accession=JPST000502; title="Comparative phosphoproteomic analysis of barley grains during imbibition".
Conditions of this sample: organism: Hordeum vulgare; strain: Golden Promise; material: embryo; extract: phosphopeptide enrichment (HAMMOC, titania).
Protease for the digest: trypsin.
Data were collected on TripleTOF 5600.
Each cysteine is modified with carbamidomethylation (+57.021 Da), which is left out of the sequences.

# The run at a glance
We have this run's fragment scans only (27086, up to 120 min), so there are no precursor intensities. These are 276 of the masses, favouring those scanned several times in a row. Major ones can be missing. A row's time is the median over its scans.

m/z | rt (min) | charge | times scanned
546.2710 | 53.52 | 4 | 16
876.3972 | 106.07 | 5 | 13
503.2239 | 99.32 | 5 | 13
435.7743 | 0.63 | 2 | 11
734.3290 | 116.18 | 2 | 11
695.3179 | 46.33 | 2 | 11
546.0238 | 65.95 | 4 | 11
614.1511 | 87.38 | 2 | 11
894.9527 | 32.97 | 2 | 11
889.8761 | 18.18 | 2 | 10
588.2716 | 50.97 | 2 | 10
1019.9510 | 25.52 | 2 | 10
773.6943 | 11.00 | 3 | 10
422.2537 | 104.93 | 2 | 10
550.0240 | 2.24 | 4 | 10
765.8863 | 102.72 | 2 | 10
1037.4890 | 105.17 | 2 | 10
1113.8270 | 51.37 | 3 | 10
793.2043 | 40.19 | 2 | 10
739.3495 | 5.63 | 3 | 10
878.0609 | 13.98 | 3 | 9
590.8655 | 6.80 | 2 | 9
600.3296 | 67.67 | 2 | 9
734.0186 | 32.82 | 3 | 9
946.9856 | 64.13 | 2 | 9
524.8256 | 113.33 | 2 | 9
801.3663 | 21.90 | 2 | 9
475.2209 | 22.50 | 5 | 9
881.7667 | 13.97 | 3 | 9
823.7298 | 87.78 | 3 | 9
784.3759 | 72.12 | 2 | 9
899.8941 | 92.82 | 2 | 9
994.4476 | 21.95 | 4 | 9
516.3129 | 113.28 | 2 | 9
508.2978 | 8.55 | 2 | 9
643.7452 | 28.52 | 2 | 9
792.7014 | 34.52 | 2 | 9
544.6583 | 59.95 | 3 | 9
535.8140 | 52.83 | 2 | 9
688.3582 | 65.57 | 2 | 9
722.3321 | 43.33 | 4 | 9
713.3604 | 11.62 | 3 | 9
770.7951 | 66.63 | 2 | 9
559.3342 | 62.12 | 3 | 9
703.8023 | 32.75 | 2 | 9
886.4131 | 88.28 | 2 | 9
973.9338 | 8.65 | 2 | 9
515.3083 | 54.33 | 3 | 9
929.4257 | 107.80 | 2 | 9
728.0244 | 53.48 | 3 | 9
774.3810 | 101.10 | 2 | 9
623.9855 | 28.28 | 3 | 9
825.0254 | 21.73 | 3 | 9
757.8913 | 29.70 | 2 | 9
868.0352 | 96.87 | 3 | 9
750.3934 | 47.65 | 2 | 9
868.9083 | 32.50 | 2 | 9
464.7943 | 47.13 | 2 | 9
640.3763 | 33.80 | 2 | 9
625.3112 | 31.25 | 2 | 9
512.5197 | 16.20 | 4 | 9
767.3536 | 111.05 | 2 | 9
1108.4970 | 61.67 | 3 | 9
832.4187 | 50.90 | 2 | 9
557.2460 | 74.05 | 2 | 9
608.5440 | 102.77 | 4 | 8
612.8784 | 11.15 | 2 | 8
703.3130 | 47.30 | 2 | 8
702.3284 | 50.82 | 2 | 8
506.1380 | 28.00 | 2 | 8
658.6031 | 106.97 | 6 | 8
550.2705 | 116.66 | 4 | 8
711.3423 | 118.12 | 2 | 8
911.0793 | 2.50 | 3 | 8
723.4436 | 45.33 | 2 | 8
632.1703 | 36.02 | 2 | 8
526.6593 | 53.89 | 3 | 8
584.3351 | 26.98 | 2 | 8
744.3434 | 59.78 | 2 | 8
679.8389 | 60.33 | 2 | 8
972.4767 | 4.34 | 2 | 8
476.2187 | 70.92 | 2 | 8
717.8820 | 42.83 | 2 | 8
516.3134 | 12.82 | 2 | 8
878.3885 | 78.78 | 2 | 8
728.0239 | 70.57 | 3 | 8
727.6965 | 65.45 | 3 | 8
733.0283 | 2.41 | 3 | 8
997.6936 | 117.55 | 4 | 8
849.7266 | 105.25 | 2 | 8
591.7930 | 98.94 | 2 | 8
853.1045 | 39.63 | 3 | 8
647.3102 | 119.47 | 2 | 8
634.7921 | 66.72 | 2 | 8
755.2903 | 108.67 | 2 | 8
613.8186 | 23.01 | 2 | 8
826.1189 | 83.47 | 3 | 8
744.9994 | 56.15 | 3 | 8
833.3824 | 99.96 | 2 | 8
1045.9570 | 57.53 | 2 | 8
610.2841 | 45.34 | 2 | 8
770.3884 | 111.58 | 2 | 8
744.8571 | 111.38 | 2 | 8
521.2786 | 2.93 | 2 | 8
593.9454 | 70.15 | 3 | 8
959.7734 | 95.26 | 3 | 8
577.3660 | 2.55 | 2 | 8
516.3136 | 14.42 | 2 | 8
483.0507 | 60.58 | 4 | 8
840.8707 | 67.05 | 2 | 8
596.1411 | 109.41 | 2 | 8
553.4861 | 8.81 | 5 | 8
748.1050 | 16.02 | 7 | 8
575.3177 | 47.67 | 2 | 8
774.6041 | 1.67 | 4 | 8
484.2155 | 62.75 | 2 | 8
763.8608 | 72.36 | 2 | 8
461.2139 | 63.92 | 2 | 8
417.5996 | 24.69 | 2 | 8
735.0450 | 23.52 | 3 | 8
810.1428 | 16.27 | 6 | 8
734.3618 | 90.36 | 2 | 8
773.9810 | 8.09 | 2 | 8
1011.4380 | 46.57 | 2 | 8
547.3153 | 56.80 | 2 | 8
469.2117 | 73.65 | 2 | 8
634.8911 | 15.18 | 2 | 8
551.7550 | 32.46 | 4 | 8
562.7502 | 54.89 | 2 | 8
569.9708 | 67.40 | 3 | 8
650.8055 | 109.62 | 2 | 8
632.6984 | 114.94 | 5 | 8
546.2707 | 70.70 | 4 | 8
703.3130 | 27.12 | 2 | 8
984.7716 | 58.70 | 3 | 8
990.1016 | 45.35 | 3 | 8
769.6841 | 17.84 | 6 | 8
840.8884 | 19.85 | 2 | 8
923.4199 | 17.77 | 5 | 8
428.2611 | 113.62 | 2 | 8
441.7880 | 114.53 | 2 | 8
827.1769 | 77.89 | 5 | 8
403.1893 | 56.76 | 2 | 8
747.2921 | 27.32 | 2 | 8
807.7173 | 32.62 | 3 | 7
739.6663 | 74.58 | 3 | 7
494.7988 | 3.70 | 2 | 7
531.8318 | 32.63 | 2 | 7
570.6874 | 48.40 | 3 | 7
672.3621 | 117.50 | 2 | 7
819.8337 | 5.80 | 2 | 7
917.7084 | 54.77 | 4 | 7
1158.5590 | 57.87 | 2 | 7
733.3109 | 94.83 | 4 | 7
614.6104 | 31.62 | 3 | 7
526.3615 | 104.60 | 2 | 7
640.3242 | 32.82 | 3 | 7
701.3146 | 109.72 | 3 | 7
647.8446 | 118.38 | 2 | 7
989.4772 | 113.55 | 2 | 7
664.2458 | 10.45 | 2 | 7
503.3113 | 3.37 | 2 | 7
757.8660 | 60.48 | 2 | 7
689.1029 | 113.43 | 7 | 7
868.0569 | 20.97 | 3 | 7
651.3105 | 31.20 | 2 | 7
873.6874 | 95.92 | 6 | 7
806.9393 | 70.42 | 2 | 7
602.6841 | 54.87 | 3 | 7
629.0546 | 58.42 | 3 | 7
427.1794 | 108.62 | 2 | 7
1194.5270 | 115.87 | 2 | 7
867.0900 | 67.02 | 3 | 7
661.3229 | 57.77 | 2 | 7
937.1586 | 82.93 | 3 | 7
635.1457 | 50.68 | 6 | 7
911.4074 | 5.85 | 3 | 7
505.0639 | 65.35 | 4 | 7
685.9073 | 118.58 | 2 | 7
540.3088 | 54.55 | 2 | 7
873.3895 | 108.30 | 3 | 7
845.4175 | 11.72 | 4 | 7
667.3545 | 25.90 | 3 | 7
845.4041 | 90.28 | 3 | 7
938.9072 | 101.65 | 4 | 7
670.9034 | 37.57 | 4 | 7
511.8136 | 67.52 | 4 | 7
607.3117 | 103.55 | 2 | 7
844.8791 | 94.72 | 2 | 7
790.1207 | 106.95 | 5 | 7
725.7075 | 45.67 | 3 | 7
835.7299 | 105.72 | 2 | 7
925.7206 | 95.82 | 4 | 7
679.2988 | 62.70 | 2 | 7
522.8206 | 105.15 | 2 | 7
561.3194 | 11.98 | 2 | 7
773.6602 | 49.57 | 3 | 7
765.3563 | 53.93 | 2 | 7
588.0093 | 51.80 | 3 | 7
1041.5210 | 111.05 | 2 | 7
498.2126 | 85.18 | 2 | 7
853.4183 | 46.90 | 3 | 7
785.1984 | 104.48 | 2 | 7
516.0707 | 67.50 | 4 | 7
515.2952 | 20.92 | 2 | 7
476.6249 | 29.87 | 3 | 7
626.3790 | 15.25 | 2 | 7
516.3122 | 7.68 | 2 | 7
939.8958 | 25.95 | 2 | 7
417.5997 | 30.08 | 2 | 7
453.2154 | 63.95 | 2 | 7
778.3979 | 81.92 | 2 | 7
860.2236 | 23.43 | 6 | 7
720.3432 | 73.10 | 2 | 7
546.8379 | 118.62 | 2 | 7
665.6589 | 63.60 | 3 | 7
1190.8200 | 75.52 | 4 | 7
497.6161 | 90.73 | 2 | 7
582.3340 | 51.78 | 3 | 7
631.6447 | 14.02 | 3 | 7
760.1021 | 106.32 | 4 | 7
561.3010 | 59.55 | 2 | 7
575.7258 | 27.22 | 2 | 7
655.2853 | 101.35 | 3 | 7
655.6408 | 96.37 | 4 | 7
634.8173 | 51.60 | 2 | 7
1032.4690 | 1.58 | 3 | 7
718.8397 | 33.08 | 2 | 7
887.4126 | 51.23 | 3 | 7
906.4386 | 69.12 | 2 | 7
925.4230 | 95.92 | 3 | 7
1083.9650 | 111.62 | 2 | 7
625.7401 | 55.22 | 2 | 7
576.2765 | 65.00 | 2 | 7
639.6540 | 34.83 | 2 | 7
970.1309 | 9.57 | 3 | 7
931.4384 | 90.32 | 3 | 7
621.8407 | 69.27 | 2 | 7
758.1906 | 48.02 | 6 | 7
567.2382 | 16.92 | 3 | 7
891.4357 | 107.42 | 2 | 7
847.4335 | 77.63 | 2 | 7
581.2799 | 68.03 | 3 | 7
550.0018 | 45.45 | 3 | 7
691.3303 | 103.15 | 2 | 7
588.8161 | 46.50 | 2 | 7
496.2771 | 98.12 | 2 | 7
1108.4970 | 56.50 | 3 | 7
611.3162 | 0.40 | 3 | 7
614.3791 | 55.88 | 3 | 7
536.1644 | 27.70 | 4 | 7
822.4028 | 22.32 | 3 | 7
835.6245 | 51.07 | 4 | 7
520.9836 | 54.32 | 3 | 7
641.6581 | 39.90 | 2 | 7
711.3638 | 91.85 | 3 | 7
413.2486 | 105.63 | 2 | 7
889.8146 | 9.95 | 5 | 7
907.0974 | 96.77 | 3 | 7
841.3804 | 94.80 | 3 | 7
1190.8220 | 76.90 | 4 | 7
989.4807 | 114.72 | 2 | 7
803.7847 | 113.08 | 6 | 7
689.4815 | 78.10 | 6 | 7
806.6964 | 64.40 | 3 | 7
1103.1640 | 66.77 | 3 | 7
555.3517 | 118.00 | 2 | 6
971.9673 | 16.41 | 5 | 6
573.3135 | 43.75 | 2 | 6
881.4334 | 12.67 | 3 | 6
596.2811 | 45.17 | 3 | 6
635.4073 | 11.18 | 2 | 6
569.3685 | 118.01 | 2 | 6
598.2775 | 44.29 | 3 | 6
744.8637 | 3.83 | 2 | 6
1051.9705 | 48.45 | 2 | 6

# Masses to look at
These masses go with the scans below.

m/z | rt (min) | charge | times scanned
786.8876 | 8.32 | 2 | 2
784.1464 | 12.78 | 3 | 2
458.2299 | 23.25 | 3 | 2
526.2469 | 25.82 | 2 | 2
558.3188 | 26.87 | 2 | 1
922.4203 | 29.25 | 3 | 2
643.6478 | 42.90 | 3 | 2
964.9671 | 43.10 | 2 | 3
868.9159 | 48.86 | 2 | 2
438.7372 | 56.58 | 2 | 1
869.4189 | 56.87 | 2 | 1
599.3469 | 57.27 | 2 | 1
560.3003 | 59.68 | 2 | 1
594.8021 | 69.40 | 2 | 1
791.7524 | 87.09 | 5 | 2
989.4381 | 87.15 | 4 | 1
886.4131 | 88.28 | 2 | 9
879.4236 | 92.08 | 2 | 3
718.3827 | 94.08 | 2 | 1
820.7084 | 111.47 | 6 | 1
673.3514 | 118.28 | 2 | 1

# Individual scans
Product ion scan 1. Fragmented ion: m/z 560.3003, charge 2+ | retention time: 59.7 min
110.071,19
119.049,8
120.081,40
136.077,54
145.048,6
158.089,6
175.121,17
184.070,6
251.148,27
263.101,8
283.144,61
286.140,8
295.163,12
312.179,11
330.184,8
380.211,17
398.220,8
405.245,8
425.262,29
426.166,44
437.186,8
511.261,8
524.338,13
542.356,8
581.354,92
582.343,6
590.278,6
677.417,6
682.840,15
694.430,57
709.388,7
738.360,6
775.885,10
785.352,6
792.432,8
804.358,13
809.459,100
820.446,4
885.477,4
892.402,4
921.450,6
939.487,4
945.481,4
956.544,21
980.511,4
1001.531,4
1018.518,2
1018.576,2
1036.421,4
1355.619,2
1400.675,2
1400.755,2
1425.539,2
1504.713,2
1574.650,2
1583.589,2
Peak annotations: y1 +R (175.121); y2 +H (312.179); y3 +L (425.262); y4 +V (524.338); y5 +G (581.354); y6 +L (694.430); y7 +D (809.459); y8 +F (956.544); b3 +YFD (426.166); b8 (945.481); y1-NH3 (158.089); y6-NH3 (677.417); y7-NH3 (792.432); y8-NH3 (939.487); a2 (283.144); internal LH (251.148); internal FD (263.101); internal DLG (286.140); Imm-H (110.071); Imm-F (120.081); Imm-Y (136.077)
Possible peptides: {"YFDLGVLHR": "99%"}

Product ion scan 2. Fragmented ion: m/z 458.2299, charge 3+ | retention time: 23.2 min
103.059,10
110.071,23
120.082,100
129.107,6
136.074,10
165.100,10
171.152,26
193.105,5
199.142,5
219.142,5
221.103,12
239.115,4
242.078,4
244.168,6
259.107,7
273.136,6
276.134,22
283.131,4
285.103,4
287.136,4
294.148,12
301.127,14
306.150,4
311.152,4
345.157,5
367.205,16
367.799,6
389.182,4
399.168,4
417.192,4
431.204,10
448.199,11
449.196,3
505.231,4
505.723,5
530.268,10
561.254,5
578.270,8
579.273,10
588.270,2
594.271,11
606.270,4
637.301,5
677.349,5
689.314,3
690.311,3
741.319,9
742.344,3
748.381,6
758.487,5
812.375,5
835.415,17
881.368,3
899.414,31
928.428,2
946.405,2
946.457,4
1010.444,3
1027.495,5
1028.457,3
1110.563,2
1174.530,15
Peak annotations: y2 +M[+15.9949]K (294.148); y3 +H (431.204); y4 +Y (594.271); y6 +AF (812.375); y7 +S (899.414); y9 +FQ (1174.530); y10++ +V (637.301); b2 +VV (199.142); y3-CH4SO (367.205); y4-CH4SO (530.268); y6-CH4SO (748.381); y8-NH3 (1010.444); y8-H2O++ (505.231); y8-NH3++ (505.723); a2 (171.152); internal YH-CO (273.136); internal FQ (276.134); internal HM[+15.9949] (285.103); internal QSA (287.136); internal YH (301.127); internal FYH (448.199); Imm-H (110.071); Imm-F (120.082); Imm-Y (136.074)
Possible peptides: {"VVFQSAFYHM[+15.9949]K": "99%"}

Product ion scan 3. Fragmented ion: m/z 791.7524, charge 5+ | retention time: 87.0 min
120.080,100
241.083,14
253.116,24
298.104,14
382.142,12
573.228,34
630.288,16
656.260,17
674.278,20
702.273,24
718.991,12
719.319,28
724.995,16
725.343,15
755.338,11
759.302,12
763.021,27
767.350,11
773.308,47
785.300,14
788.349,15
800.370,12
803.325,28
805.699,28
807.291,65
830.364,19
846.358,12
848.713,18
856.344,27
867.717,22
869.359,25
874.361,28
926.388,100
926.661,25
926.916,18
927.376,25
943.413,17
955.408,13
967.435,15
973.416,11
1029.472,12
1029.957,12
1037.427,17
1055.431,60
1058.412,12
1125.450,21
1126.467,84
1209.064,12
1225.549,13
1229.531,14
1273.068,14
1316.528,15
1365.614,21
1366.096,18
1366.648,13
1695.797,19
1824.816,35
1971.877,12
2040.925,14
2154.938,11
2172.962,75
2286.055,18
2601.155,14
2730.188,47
Peak annotations: y2 +FS (253.116); y7 (869.359); y8 +G (926.388); y9 +E (1055.431); y10 +A (1126.467); y11 +V (1225.549); b6 (807.291); b13 (1695.797); b14 +E (1824.816); b15 +F (1971.877); b16++ +S (1029.957); b17 +N (2172.962); b17+++ (724.995); b18 +I (2286.055); b19+++ +E (805.699); b20+++ +E (848.713); b21 +G (2601.155); b21+++ (867.717); b22 +E (2730.188); b22++ (1365.614); b24+++ +VA (967.435); b26+++ +EG (1029.472); y9-H2O (1037.427); b16-H2O (2040.925); b17-H2O (2154.938); precursor-NH3^5 (788.349); Imm-F (120.080)
Possible peptides: {"DFYHEDHRPTHFLEFSNIEEGEVAEGDREDTFS": "90%"}

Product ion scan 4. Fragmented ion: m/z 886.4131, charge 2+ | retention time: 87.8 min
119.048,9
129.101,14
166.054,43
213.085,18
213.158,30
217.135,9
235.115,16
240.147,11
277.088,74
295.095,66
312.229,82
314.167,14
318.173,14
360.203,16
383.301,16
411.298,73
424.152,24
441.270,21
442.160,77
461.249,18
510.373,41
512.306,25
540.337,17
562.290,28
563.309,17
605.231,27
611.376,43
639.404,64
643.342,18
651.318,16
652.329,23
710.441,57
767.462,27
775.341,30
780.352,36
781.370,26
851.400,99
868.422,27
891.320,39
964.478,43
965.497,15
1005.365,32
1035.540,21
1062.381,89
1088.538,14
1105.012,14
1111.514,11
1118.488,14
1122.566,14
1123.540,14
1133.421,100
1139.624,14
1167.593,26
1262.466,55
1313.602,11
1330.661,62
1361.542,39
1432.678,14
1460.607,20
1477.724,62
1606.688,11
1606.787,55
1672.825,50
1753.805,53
Peak annotations: none
Possible peptides: no confident match

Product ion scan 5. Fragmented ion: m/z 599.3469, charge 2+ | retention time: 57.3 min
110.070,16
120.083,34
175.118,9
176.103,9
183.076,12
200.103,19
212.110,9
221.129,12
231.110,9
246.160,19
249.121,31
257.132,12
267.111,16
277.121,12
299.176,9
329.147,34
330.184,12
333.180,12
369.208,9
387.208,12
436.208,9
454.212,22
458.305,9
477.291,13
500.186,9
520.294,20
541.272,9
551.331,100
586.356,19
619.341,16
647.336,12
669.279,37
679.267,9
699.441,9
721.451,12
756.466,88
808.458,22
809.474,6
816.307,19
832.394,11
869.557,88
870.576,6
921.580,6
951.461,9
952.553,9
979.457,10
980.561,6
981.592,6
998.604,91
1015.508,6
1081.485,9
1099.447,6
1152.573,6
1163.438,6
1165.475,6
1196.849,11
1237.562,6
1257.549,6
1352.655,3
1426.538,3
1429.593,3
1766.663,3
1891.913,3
Peak annotations: y1 +R (175.118); y2 +A (246.160); y4 +VL (458.305); y5 +Q (586.356); y6 +L (699.441); y7 +G (756.466); y8 +L (869.557); y9 +E (998.604); b2 +AQ (200.103); b3 +E (329.147); b9 (952.553); y9-NH3 (981.592); b2-NH3 (183.076)
Possible peptides: {"AQELGLQVLAR": "85%"}

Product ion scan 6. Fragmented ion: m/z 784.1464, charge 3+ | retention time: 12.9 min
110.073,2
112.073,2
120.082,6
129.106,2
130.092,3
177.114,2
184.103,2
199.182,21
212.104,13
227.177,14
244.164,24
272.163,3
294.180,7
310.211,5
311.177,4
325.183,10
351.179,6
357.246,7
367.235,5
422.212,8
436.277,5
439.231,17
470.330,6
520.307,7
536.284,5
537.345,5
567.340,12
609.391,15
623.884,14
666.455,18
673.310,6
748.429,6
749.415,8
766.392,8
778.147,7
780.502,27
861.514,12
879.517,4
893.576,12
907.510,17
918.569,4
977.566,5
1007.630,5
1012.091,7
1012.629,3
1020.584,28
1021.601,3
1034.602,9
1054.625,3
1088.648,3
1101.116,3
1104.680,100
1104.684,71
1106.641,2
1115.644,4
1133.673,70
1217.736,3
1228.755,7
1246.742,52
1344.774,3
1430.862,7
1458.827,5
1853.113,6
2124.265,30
Peak annotations: y2 +PK (244.164); y3 +L (357.246); y4 +L (470.330); y6 +PV (666.455); y7 +N (780.502); y8 +I (893.576); y9 +N (1007.630); y10 +P (1104.680); y11++ +I (609.391); y14 +GGV (1430.862); y18 (1853.113); y20++ +GI (1012.091); y21 +T (2124.265); b2 +LL (227.177); b10 (977.566); b11 +G (1034.602); b12 +V (1133.673); b12++ (567.340); b13 +I (1246.742); b13++ (623.884); b3-H2O (310.211); b4-H2O (367.235); b12-H2O (1115.644); b13-H2O (1228.755); a2 (199.182); precursor-H2O+++ (778.147); internal PN (212.104); internal LTG (272.163); internal HGGV (351.179); internal PNIN (439.231); internal PNINP (536.284); Imm-H (110.073)
Possible peptides: {"LLTGITIAHGGVIPNINPVLLPK": "99%"}

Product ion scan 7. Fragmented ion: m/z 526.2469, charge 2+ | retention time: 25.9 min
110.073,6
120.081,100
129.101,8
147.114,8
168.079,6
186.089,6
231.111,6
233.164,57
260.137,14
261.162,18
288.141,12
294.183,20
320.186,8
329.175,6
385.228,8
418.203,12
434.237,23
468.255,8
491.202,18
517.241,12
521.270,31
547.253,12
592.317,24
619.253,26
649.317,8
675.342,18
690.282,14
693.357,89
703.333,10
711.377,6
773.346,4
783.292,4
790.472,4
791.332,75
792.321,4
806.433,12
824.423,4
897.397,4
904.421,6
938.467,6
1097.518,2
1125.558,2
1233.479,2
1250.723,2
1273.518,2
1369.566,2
Peak annotations: y1 +K (147.114); y2 +F (294.183); y5 +SGT[+79.9663] (619.253); y6 +A (690.282); y7 +T (791.332); y8 +L (904.421); b2 +FL (261.162); y1-H2O (129.101); y4-H3PO4 (434.237); y5-H3PO4 (521.270); y6-H3PO4 (592.317); y7-H3PO4 (693.357); y8-H3PO4 (806.433); a2 (233.164); precursor-H2O++ (517.241); Imm-F (120.081)
Possible peptides: {"FLTASGT[+79.9663]FK": "75%", "FLTAS[+79.9663]GTFK": "25%"}
Same sequence; the site is what is uncertain.

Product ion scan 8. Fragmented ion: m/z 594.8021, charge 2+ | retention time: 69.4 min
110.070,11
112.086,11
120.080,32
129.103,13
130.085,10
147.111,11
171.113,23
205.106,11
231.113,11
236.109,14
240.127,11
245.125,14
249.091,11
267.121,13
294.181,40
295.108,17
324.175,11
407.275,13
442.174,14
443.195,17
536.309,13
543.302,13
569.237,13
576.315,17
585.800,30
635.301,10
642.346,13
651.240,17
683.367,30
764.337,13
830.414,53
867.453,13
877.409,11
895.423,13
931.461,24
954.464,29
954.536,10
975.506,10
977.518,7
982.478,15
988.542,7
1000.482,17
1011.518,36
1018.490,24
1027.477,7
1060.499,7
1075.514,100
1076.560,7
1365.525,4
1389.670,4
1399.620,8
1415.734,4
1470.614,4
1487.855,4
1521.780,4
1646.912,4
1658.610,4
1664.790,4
Peak annotations: y1 +K (147.111); y2 +F (294.181); y4 +EI (536.309); y6 +M[+15.9949]F (830.414); y7 +T (931.461); y8 +S (1018.490); y9 +G (1075.514); b2 +IG (171.113); b8 (895.423); y1-H2O (129.103); y1-NH3 (130.085); y8-H2O (1000.482); y9-CH4SO (1011.518); b7-H2O (764.337); b8-H2O (877.409); precursor-H2O++ (585.800); internal TM[+15.9949] (249.091); internal M[+15.9949]F (295.108); Imm-F (120.080)
Possible peptides: {"IGSTM[+15.9949]FEIFK": "50%", "IGSTM[+15.9949]FELFK": "50%"}
The sequence fits with Ile and with Leu.

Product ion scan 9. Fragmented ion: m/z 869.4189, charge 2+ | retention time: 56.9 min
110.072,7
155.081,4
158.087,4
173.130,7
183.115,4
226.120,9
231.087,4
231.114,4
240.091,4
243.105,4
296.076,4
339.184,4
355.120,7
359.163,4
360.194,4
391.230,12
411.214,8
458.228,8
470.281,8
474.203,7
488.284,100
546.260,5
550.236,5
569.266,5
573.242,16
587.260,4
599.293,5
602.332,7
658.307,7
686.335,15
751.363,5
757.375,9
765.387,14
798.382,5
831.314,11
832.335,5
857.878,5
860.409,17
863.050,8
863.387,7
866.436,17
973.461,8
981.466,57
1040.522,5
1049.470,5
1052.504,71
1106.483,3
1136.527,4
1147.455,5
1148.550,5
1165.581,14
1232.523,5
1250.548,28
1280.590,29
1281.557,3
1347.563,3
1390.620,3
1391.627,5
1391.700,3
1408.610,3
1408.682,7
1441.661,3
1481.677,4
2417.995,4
Peak annotations: y3 +PFK (391.230); y4 +P (488.284); y5 +N (602.332); y6 +Y (765.387); y7 +T (866.436); y8 +D (981.466); y9 +A (1052.504); y10 +L (1165.581); y12 +QD (1408.682); b4 (458.228); b5 +D (573.242); b6 +L (686.335); b7 +A (757.375); b9 +DT (973.461); b10 +Y (1136.527); b11 +N (1250.548); y10-NH3 (1148.550); y12-NH3 (1391.627); b2-H2O (183.115); b11-H2O (1232.523); a2 (173.130); precursor-H2O++ (860.409)
Possible peptides: {"VTEQDLADTYNPPFK": "99%"}

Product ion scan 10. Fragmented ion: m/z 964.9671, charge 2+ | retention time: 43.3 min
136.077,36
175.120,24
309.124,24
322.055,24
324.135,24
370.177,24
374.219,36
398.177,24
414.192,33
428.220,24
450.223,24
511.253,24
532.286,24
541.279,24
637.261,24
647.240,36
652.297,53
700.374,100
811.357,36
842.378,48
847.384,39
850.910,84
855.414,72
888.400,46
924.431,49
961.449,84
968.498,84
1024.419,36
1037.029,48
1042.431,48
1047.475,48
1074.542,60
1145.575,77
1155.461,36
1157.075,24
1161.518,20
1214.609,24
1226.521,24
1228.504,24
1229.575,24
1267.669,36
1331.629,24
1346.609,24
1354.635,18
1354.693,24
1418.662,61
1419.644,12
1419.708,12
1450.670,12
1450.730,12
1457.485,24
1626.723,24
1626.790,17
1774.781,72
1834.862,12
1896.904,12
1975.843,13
Peak annotations: y1 +R (175.120); y4 +AGA (374.219); y6 +GT (532.286); y8 +PA (700.374); y10 +NM[+15.9949] (961.449); y11 +L (1074.542); y12 +A (1145.575); y13 +W (1331.629); y14 +S (1418.662); y17++ +PGQ (850.910); b5 (511.253); b8 +SWA (855.414); b9 +L (968.498); b11 +NM[+15.9949] (1229.575); b16 (1626.790); y14-CH4SO (1354.693); internal PGQS (370.177)
Possible peptides: {"LDPGQSWALNM[+15.9949]PAGTAGAR": "99%"}

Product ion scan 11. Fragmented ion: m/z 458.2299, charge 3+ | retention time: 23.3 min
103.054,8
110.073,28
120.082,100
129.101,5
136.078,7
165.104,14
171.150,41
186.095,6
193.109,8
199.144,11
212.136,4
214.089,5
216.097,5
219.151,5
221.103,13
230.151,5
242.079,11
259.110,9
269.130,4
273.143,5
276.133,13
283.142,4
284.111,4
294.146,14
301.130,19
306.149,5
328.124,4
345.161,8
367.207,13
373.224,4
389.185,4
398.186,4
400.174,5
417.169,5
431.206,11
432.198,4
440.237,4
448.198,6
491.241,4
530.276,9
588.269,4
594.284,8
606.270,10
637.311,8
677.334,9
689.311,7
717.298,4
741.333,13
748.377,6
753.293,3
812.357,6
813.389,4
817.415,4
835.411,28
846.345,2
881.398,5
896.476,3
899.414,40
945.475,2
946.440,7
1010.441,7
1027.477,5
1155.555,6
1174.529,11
Same precursor as scan 2 and at about the same time. The peaks in common include scan 2's b2, y2, y3, y7, y9 and y10++.
Peak annotations: y2 +M[+15.9949]K (294.146); y3 +H (431.206); y5 +FY (741.333); y7 +SA (899.414); y8 +Q (1027.477); y9 +F (1174.529); y10++ +V (637.311); b2 +VV (199.144); y1-H2O (129.101); y2-CH4SO (230.151); y3-CH4SO (367.207); y6-CH4SO (748.377); y6-NH3++ (398.186); y7-CH4SO (835.411); y7-H2O (881.398); y8-NH3 (1010.441); a2 (171.150); internal QS (216.097); internal FQ (276.133); internal YH (301.130); internal FYH (448.198); Imm-H (110.073); Imm-F (120.082); Imm-Y (136.078)
Possible peptides: {"VVFQSAFYHM[+15.9949]K": "99%"}

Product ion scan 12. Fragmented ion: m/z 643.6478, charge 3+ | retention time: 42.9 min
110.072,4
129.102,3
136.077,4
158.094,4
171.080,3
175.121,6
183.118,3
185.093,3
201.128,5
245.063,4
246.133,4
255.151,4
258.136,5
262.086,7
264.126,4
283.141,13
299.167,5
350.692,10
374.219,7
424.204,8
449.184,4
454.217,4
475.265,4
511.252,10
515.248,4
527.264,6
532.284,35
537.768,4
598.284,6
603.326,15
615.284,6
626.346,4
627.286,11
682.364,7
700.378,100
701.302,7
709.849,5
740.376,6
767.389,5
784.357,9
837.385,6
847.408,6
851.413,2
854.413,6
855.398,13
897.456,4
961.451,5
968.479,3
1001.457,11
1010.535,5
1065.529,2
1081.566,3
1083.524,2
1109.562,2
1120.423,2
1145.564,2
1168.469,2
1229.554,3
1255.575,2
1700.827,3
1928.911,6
Same neutral mass as scan 10, in a different charge state and at about the same time. The peaks in common include that scan's b9, b11, y1, y4, y6, y8, y10 and y12.
Peak annotations: y1 +R (175.121); y4 +AGA (374.219); y5 +T (475.265); y6 +G (532.284); y7 +A (603.326); y8 +P (700.378); y8++ (350.692); y9 +M[+15.9949] (847.408); y9++ (424.204); y10 +N (961.451); y11++ +L (537.768); y12 +A (1145.564); y14++ +SW (709.849); y17 +PGQ (1700.827); b5 (511.252); b6 +S (598.284); b7 +W (784.357); b8 +A (855.398); b9 +L (968.479); b11 +NM[+15.9949] (1229.554); y1-NH3 (158.094); y6-NH3 (515.248); y6-NH3++ (258.136); y8-H2O (682.364); y10-CH4SO (897.456); y11-CH4SO (1010.535); b8-H2O (837.385); internal NM[+15.9949] (262.086); internal PGQ (283.141); internal PGQSWA (627.286)
Possible peptides: {"LDPGQSWALNM[+15.9949]PAGTAGAR": "99%"}

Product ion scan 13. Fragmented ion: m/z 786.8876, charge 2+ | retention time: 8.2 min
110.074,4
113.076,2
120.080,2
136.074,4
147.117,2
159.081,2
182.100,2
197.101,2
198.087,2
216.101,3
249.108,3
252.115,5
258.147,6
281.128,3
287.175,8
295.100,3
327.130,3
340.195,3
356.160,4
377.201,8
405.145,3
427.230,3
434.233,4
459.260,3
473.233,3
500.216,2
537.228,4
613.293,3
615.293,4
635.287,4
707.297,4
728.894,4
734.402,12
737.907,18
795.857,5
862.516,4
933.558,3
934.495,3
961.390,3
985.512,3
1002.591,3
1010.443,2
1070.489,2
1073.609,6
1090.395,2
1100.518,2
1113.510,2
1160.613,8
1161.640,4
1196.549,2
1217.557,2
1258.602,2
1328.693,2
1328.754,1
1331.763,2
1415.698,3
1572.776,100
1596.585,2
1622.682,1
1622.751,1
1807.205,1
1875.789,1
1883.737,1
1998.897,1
Peak annotations: y3 +TEK (377.201); y6 +PLF (734.402); y7 +K (862.516); y8 +A (933.558); y9 +S[+79.9663] (1100.518); y11 +SA (1258.602); b3 +GSA (216.101); b6 +VSA (473.233); b12 (1196.549); y2-H2O (258.147); y10-H3PO4 (1073.609); y11-H3PO4 (1160.613); b3-H2O (198.087); b8-H3PO4 (613.293); b14-H3PO4 (1328.693); precursor-H3PO4++ (737.907); internal PLFT (459.260); Imm-F (120.080)
Possible peptides: {"GSAVSAS[+79.9663]AKPLFTEK": "99%"}

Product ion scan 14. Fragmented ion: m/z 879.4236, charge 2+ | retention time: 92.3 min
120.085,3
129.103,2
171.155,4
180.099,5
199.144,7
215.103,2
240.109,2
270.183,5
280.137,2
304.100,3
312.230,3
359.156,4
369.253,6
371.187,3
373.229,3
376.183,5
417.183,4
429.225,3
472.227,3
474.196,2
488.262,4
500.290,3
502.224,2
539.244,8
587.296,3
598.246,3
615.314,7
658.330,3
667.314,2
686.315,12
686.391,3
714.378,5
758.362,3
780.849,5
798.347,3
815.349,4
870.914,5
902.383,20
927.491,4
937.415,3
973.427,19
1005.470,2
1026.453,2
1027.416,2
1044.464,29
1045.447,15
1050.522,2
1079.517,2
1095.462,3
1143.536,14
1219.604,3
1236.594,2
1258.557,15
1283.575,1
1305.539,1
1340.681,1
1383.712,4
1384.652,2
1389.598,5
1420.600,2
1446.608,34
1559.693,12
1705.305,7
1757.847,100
Peak annotations: y3 +NDK (376.183); y4 +Y (539.244); y5 +F (686.315); y6 +E (815.349); y7 +S (902.383); y8 +A (973.427); y9 +A (1044.464); y10 +V (1143.536); y11 +D (1258.557); y12 +M (1389.598); y13 +G (1446.608); y14 +I (1559.693); b2 +VV (199.144); b3 +I (312.230); b4 +G (369.253); b5 +M (500.290); b6 +D (615.314); b7 +V (714.378); b12 (1219.604); y1-H2O (129.103); y3-NH3 (359.156); y9-H2O (1026.453); a7 (686.391); precursor-NH3++ (870.914); precursor (1757.847); internal DV (215.103); internal VIG (270.183); internal IGMD (417.183)
Possible peptides: {"VVIGMDVAASEFYNDK": "99%"}

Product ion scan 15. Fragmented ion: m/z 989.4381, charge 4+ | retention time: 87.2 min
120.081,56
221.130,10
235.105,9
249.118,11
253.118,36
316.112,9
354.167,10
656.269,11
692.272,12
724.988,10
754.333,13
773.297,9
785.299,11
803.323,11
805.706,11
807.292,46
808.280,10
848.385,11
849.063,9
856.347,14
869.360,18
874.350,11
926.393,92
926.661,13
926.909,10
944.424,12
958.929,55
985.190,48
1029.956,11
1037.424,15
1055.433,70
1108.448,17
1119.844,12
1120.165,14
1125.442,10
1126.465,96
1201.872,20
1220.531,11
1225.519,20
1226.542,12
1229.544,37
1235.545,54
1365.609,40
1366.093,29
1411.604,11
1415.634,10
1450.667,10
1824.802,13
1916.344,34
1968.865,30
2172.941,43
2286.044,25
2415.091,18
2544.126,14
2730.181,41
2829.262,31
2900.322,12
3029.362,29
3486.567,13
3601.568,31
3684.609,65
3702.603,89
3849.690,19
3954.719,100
The same neutral mass as scan 3, at another charge and at about the same time. The peaks in common include scan 3's b19+++, b22, b22++, y2, y7, y8, y9 and y10.
Peak annotations: y2 +FS (253.118); y3 +T (354.167); y6 +RED (754.333); y7 +D (869.360); y8 +G (926.393); y9 +E (1055.433); y10 +A (1126.465); y11 +V (1225.519); y13 +GE (1411.604); b5 (692.272); b6 +D (807.292); b13++ (848.385); b14 +E (1824.802); b16++ +FS (1029.956); b17 +N (2172.941); b17+++ (724.988); b18 +I (2286.044); b19 +E (2415.091); b19+++ (805.706); b20 +E (2544.126); b22 +GE (2730.181); b22++ (1365.609); b23 +V (2829.262); b24 +A (2900.322); b24++ (1450.667); b25 +E (3029.362); b28+++ +GDR (1119.844); b29 +E (3486.567); b30 +D (3601.568); b31 +T (3702.603); b32 +F (3849.690); y9-H2O (1037.424); y10-H2O (1108.448); b31-H2O (3684.609); b32-H2O++ (1916.344); a2 (235.105); precursor-NH3++++ (985.190); precursor (3954.719); Imm-F (120.081)
Possible peptides: {"DFYHEDHRPTHFLEFSNIEEGEVAEGDREDTFS": "99%"}

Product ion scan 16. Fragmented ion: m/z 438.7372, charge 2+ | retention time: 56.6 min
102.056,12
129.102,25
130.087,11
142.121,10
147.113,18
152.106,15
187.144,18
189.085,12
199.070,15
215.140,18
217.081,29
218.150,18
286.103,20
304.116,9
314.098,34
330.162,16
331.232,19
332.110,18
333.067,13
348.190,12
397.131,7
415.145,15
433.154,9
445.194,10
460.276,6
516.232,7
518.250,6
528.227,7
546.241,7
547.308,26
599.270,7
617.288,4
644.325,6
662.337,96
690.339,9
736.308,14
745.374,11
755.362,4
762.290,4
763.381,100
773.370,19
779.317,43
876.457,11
Peak annotations: y1 +K (147.113); y2 +A (218.150); y3 +L (331.232); y4 +E (460.276); y5 +S (547.308); y6 +D (662.337); y7 +T (763.381); b2 +LT (215.140); b3 +D (330.162); b5 +SE (546.241); y1-H2O (129.102); y1-NH3 (130.087); y6-H2O (644.325); y7-H2O (745.374); b5-H2O (528.227); a2 (187.144); internal TD-CO (189.085); internal TD-H2O (199.070); internal TD (217.081); internal TDS-H2O (286.103); internal TDS (304.116); internal DSE-H2O (314.098); internal DSE (332.110); internal TDSE (433.154); internal DSEL (445.194); Imm-E (102.056)
Possible peptides: {"LTDSELAK": "99%"}

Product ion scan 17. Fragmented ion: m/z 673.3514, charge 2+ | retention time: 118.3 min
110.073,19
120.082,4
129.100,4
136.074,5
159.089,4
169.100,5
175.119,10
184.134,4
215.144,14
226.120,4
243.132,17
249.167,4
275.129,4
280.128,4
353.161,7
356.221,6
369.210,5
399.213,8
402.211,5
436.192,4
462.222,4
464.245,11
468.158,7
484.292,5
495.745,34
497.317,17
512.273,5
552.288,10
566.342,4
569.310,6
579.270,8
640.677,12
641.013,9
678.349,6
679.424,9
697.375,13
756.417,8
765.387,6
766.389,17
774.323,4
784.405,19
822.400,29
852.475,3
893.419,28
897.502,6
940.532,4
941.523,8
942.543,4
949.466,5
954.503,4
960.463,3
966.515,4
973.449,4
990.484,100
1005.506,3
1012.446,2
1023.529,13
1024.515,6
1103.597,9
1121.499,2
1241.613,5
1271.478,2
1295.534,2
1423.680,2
Peak annotations: y1 +R (175.119); y4 +STT (464.245); y5 +D (579.270); y6 +V (678.349); y7 +S (765.387); y8 +G (822.400); y9 +A (893.419); y10 +P (990.484); y10++ (495.745); y11++ +L (552.288); b2 +EI (243.132); b3 +L (356.221); y10-NH3 (973.449); internal PAG (226.120)
Possible peptides: {"EILPAGSVDSTTR": "99%"}

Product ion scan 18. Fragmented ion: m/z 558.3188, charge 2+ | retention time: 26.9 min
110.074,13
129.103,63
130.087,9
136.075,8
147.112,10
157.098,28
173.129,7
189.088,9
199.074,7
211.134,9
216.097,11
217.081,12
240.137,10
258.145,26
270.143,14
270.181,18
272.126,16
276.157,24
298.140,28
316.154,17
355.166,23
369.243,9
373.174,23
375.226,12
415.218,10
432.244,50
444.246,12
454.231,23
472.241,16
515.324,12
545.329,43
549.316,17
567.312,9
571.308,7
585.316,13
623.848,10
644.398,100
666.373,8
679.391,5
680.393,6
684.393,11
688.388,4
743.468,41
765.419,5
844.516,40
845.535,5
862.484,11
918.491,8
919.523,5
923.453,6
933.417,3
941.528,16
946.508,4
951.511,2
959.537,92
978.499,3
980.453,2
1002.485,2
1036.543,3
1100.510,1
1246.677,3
Peak annotations: y1 +K (147.112); y2 +E (276.157); y3 +V (375.226); y4 +G (432.244); y5 +L (545.329); y6 +V (644.398); y7 +V (743.468); y8 +T (844.516); y9 +D (959.537); b2 +GV (157.098); b3 +D (272.126); b4 +T (373.174); b5 +V (472.241); b6 +V (571.308); b7 +L (684.393); y1-NH3 (130.087); y2-H2O (258.145); y4-NH3 (415.218); y9-H2O (941.528); b4-H2O (355.166); b5-H2O (454.231); b7-H2O (666.373); b10-H2O (951.511); a2 (129.103); a5 (444.246); precursor-H2O++ (549.316); internal DT-CO (189.088); internal DT-H2O (199.074); internal DT (217.081); internal VLG (270.181)
Possible peptides: {"GVDTVVLGVEK": "99%"}

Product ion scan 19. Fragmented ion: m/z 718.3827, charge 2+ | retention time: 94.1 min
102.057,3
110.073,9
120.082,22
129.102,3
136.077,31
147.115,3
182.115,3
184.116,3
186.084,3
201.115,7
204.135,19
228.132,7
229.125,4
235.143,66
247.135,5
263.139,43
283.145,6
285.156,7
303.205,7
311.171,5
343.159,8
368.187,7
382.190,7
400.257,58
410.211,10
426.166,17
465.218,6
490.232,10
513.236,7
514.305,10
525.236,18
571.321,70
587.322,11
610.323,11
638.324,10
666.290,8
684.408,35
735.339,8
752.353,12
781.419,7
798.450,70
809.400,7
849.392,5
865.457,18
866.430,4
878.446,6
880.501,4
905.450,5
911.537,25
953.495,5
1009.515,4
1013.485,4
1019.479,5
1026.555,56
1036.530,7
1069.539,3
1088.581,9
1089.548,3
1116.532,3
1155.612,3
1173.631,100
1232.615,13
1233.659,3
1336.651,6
Peak annotations: y1 +K (147.115); y2 +G (204.135); y3 +V (303.205); y4 +P (400.257); y5 +N (514.305); y6 +G (571.321); y7 +I (684.408); y8 +N (798.450); y9 +I (911.537); y10 +D (1026.555); y11 +F (1173.631); y11++ (587.322); b2 +VY (263.139); b3 +F (410.211); b4 +D (525.236); b5 +I (638.324); b6 +N (752.353); b7 +I (865.457); b9 +GN (1036.530); b11 +PV (1232.615); y1-H2O (129.102); y8-NH3 (781.419); y10-NH3 (1009.515); y11-H2O (1155.612); b6-NH3 (735.339); b8-NH3 (905.450); b9-NH3 (1019.479); b10-NH3 (1116.532); a2 (235.143); a5 (610.323); internal NIG (285.156); internal NPV (311.171); internal YFD (426.166); internal FDIN (490.232); Imm-F (120.082); Imm-Y (136.077)
Possible peptides: {"VYFDINIGNPVGK": "99%"}

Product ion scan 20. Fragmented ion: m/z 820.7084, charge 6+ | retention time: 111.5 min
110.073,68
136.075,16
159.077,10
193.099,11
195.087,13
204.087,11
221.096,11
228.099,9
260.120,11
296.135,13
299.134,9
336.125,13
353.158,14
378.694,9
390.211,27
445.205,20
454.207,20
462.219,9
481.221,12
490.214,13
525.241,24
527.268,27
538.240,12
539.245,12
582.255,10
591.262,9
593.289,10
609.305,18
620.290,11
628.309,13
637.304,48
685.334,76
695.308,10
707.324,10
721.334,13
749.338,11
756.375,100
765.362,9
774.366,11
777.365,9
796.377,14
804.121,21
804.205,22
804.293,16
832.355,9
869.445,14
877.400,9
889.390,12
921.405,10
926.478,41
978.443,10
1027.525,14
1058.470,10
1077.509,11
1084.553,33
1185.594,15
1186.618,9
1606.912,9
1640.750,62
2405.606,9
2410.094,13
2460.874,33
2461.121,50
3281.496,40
Peak annotations: none
Possible peptides: not identified

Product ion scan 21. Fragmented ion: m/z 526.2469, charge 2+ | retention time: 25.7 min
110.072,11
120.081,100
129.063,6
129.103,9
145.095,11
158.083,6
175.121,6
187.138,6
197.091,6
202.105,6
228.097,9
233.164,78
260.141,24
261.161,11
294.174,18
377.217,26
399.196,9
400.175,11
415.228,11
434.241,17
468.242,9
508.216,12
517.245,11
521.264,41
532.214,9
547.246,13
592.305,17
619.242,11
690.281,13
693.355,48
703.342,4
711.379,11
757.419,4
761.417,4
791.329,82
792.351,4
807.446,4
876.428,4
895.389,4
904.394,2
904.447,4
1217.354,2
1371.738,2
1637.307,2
Peak annotations: y4 (532.214); y5 +S (619.242); y6 +A (690.281); y7 +T (791.329); b2 +FL (261.161); y3-H3PO4 (377.217); y4-H3PO4 (434.241); y5-H3PO4 (521.264); y6-H3PO4 (592.305); y7-H3PO4 (693.355); b4-H2O (415.228); a2 (233.164); precursor-H2O++ (517.245); Imm-F (120.081)
Possible peptides: {"FLTASGT[+79.9663]FK": "99%"}

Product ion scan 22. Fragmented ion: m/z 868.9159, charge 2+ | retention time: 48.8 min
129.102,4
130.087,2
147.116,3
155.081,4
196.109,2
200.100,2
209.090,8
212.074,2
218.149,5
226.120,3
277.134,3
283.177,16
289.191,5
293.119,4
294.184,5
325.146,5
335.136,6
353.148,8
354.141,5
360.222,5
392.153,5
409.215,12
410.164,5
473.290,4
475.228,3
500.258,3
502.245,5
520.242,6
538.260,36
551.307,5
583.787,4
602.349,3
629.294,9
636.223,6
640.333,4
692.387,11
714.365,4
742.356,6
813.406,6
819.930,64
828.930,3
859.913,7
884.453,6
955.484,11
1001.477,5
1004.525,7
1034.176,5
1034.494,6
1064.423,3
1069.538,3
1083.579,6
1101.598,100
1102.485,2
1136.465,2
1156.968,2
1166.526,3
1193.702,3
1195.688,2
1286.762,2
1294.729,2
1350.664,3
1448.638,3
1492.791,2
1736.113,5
Peak annotations: y2 +AK (218.149); y3 +A (289.191); y4 +A (360.222); y6 +EL (602.349); y10 (1004.525); y11 +P (1101.598); y11++ (551.307); b7 (636.223); b11 (1064.423); b15 (1448.638); y1-H2O (129.102); y1-NH3 (130.087); y11-H2O (1083.579); precursor-H2O++ (859.913); internal PPYAAE (629.294)
Possible peptides: {"[+42.0106]-M[+15.9949]SGSAGSPPYAAELAAAK": "90%"}

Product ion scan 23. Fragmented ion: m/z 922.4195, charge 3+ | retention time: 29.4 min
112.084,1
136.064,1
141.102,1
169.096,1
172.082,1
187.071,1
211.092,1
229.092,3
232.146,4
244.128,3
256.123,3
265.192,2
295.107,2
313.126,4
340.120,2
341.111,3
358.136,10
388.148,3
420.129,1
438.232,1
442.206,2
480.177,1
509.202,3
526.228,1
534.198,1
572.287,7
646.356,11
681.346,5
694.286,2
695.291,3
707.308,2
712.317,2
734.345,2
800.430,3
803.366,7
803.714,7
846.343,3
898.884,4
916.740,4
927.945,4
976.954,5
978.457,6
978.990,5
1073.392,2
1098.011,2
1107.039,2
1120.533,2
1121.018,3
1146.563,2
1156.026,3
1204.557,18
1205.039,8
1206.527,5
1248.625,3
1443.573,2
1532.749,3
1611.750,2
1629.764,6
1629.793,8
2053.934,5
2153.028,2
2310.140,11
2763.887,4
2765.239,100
Peak annotations: y5 (572.287); y11 (1206.527); y14 +PTK (1532.749); y15 +P (1629.793); y16++ +S[+79.9663] (898.884); y18++ +GV (976.954); y19 +T (2053.934); y20 +V (2153.028); y21++ +S (1120.533); y22++ +A (1156.026); y23++ +P (1204.557); b3 +GNG (229.092); b4 +E (358.136); b6 +PA (526.228); b8 +SV (712.317); y15-H2O (1611.750); y18-H3PO4++ (927.945); y19-H3PO4++ (978.457); y22-H3PO4++ (1107.039); y23-H3PO4 (2310.140); y25-H3PO4++ (1248.625); b4-H2O (340.120); b4-NH3 (341.111); b6-NH3 (509.202); b8-NH3 (695.291); precursor-NH3+++ (916.740); precursor (2765.239)
Possible peptides: {"GNGEPASVTGVS[+79.9663]PPTKPTSFSDQPDGR": "98%"}

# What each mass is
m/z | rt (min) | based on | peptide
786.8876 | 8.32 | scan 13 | GSAVSAS[+79.9663]AKPLFTEK
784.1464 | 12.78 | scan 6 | LLTGITIAHGGVIPNINPVLLPK
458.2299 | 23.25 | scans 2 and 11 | VVFQSAFYHM[+15.9949]K
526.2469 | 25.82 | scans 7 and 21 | FLTASGT[+79.9663]FK
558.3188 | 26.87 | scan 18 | GVDTVVLGVEK
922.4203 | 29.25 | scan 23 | GNGEPASVTGVS[+79.9663]PPTKPTSFSDQPDGR
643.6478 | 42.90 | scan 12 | LDPGQSWALNM[+15.9949]PAGTAGAR
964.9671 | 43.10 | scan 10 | LDPGQSWALNM[+15.9949]PAGTAGAR
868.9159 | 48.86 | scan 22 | [+42.0106]-M[+15.9949]SGSAGSPPYAAELAAAK
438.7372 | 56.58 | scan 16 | LTDSELAK
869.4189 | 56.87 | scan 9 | VTEQDLADTYNPPFK
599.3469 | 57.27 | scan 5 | AQELGLQVLAR
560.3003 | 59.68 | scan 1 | YFDLGVLHR
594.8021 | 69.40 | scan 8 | IGSTM[+15.9949]FEIFK (I or L uncertain)
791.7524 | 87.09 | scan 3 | DFYHEDHRPTHFLEFSNIEEGEVAEGDREDTFS
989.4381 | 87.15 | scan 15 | DFYHEDHRPTHFLEFSNIEEGEVAEGDREDTFS
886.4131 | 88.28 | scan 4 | unknown
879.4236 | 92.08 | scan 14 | VVIGMDVAASEFYNDK
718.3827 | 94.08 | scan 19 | VYFDINIGNPVGK
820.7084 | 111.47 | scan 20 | unknown
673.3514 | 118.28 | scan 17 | EILPAGSVDSTTR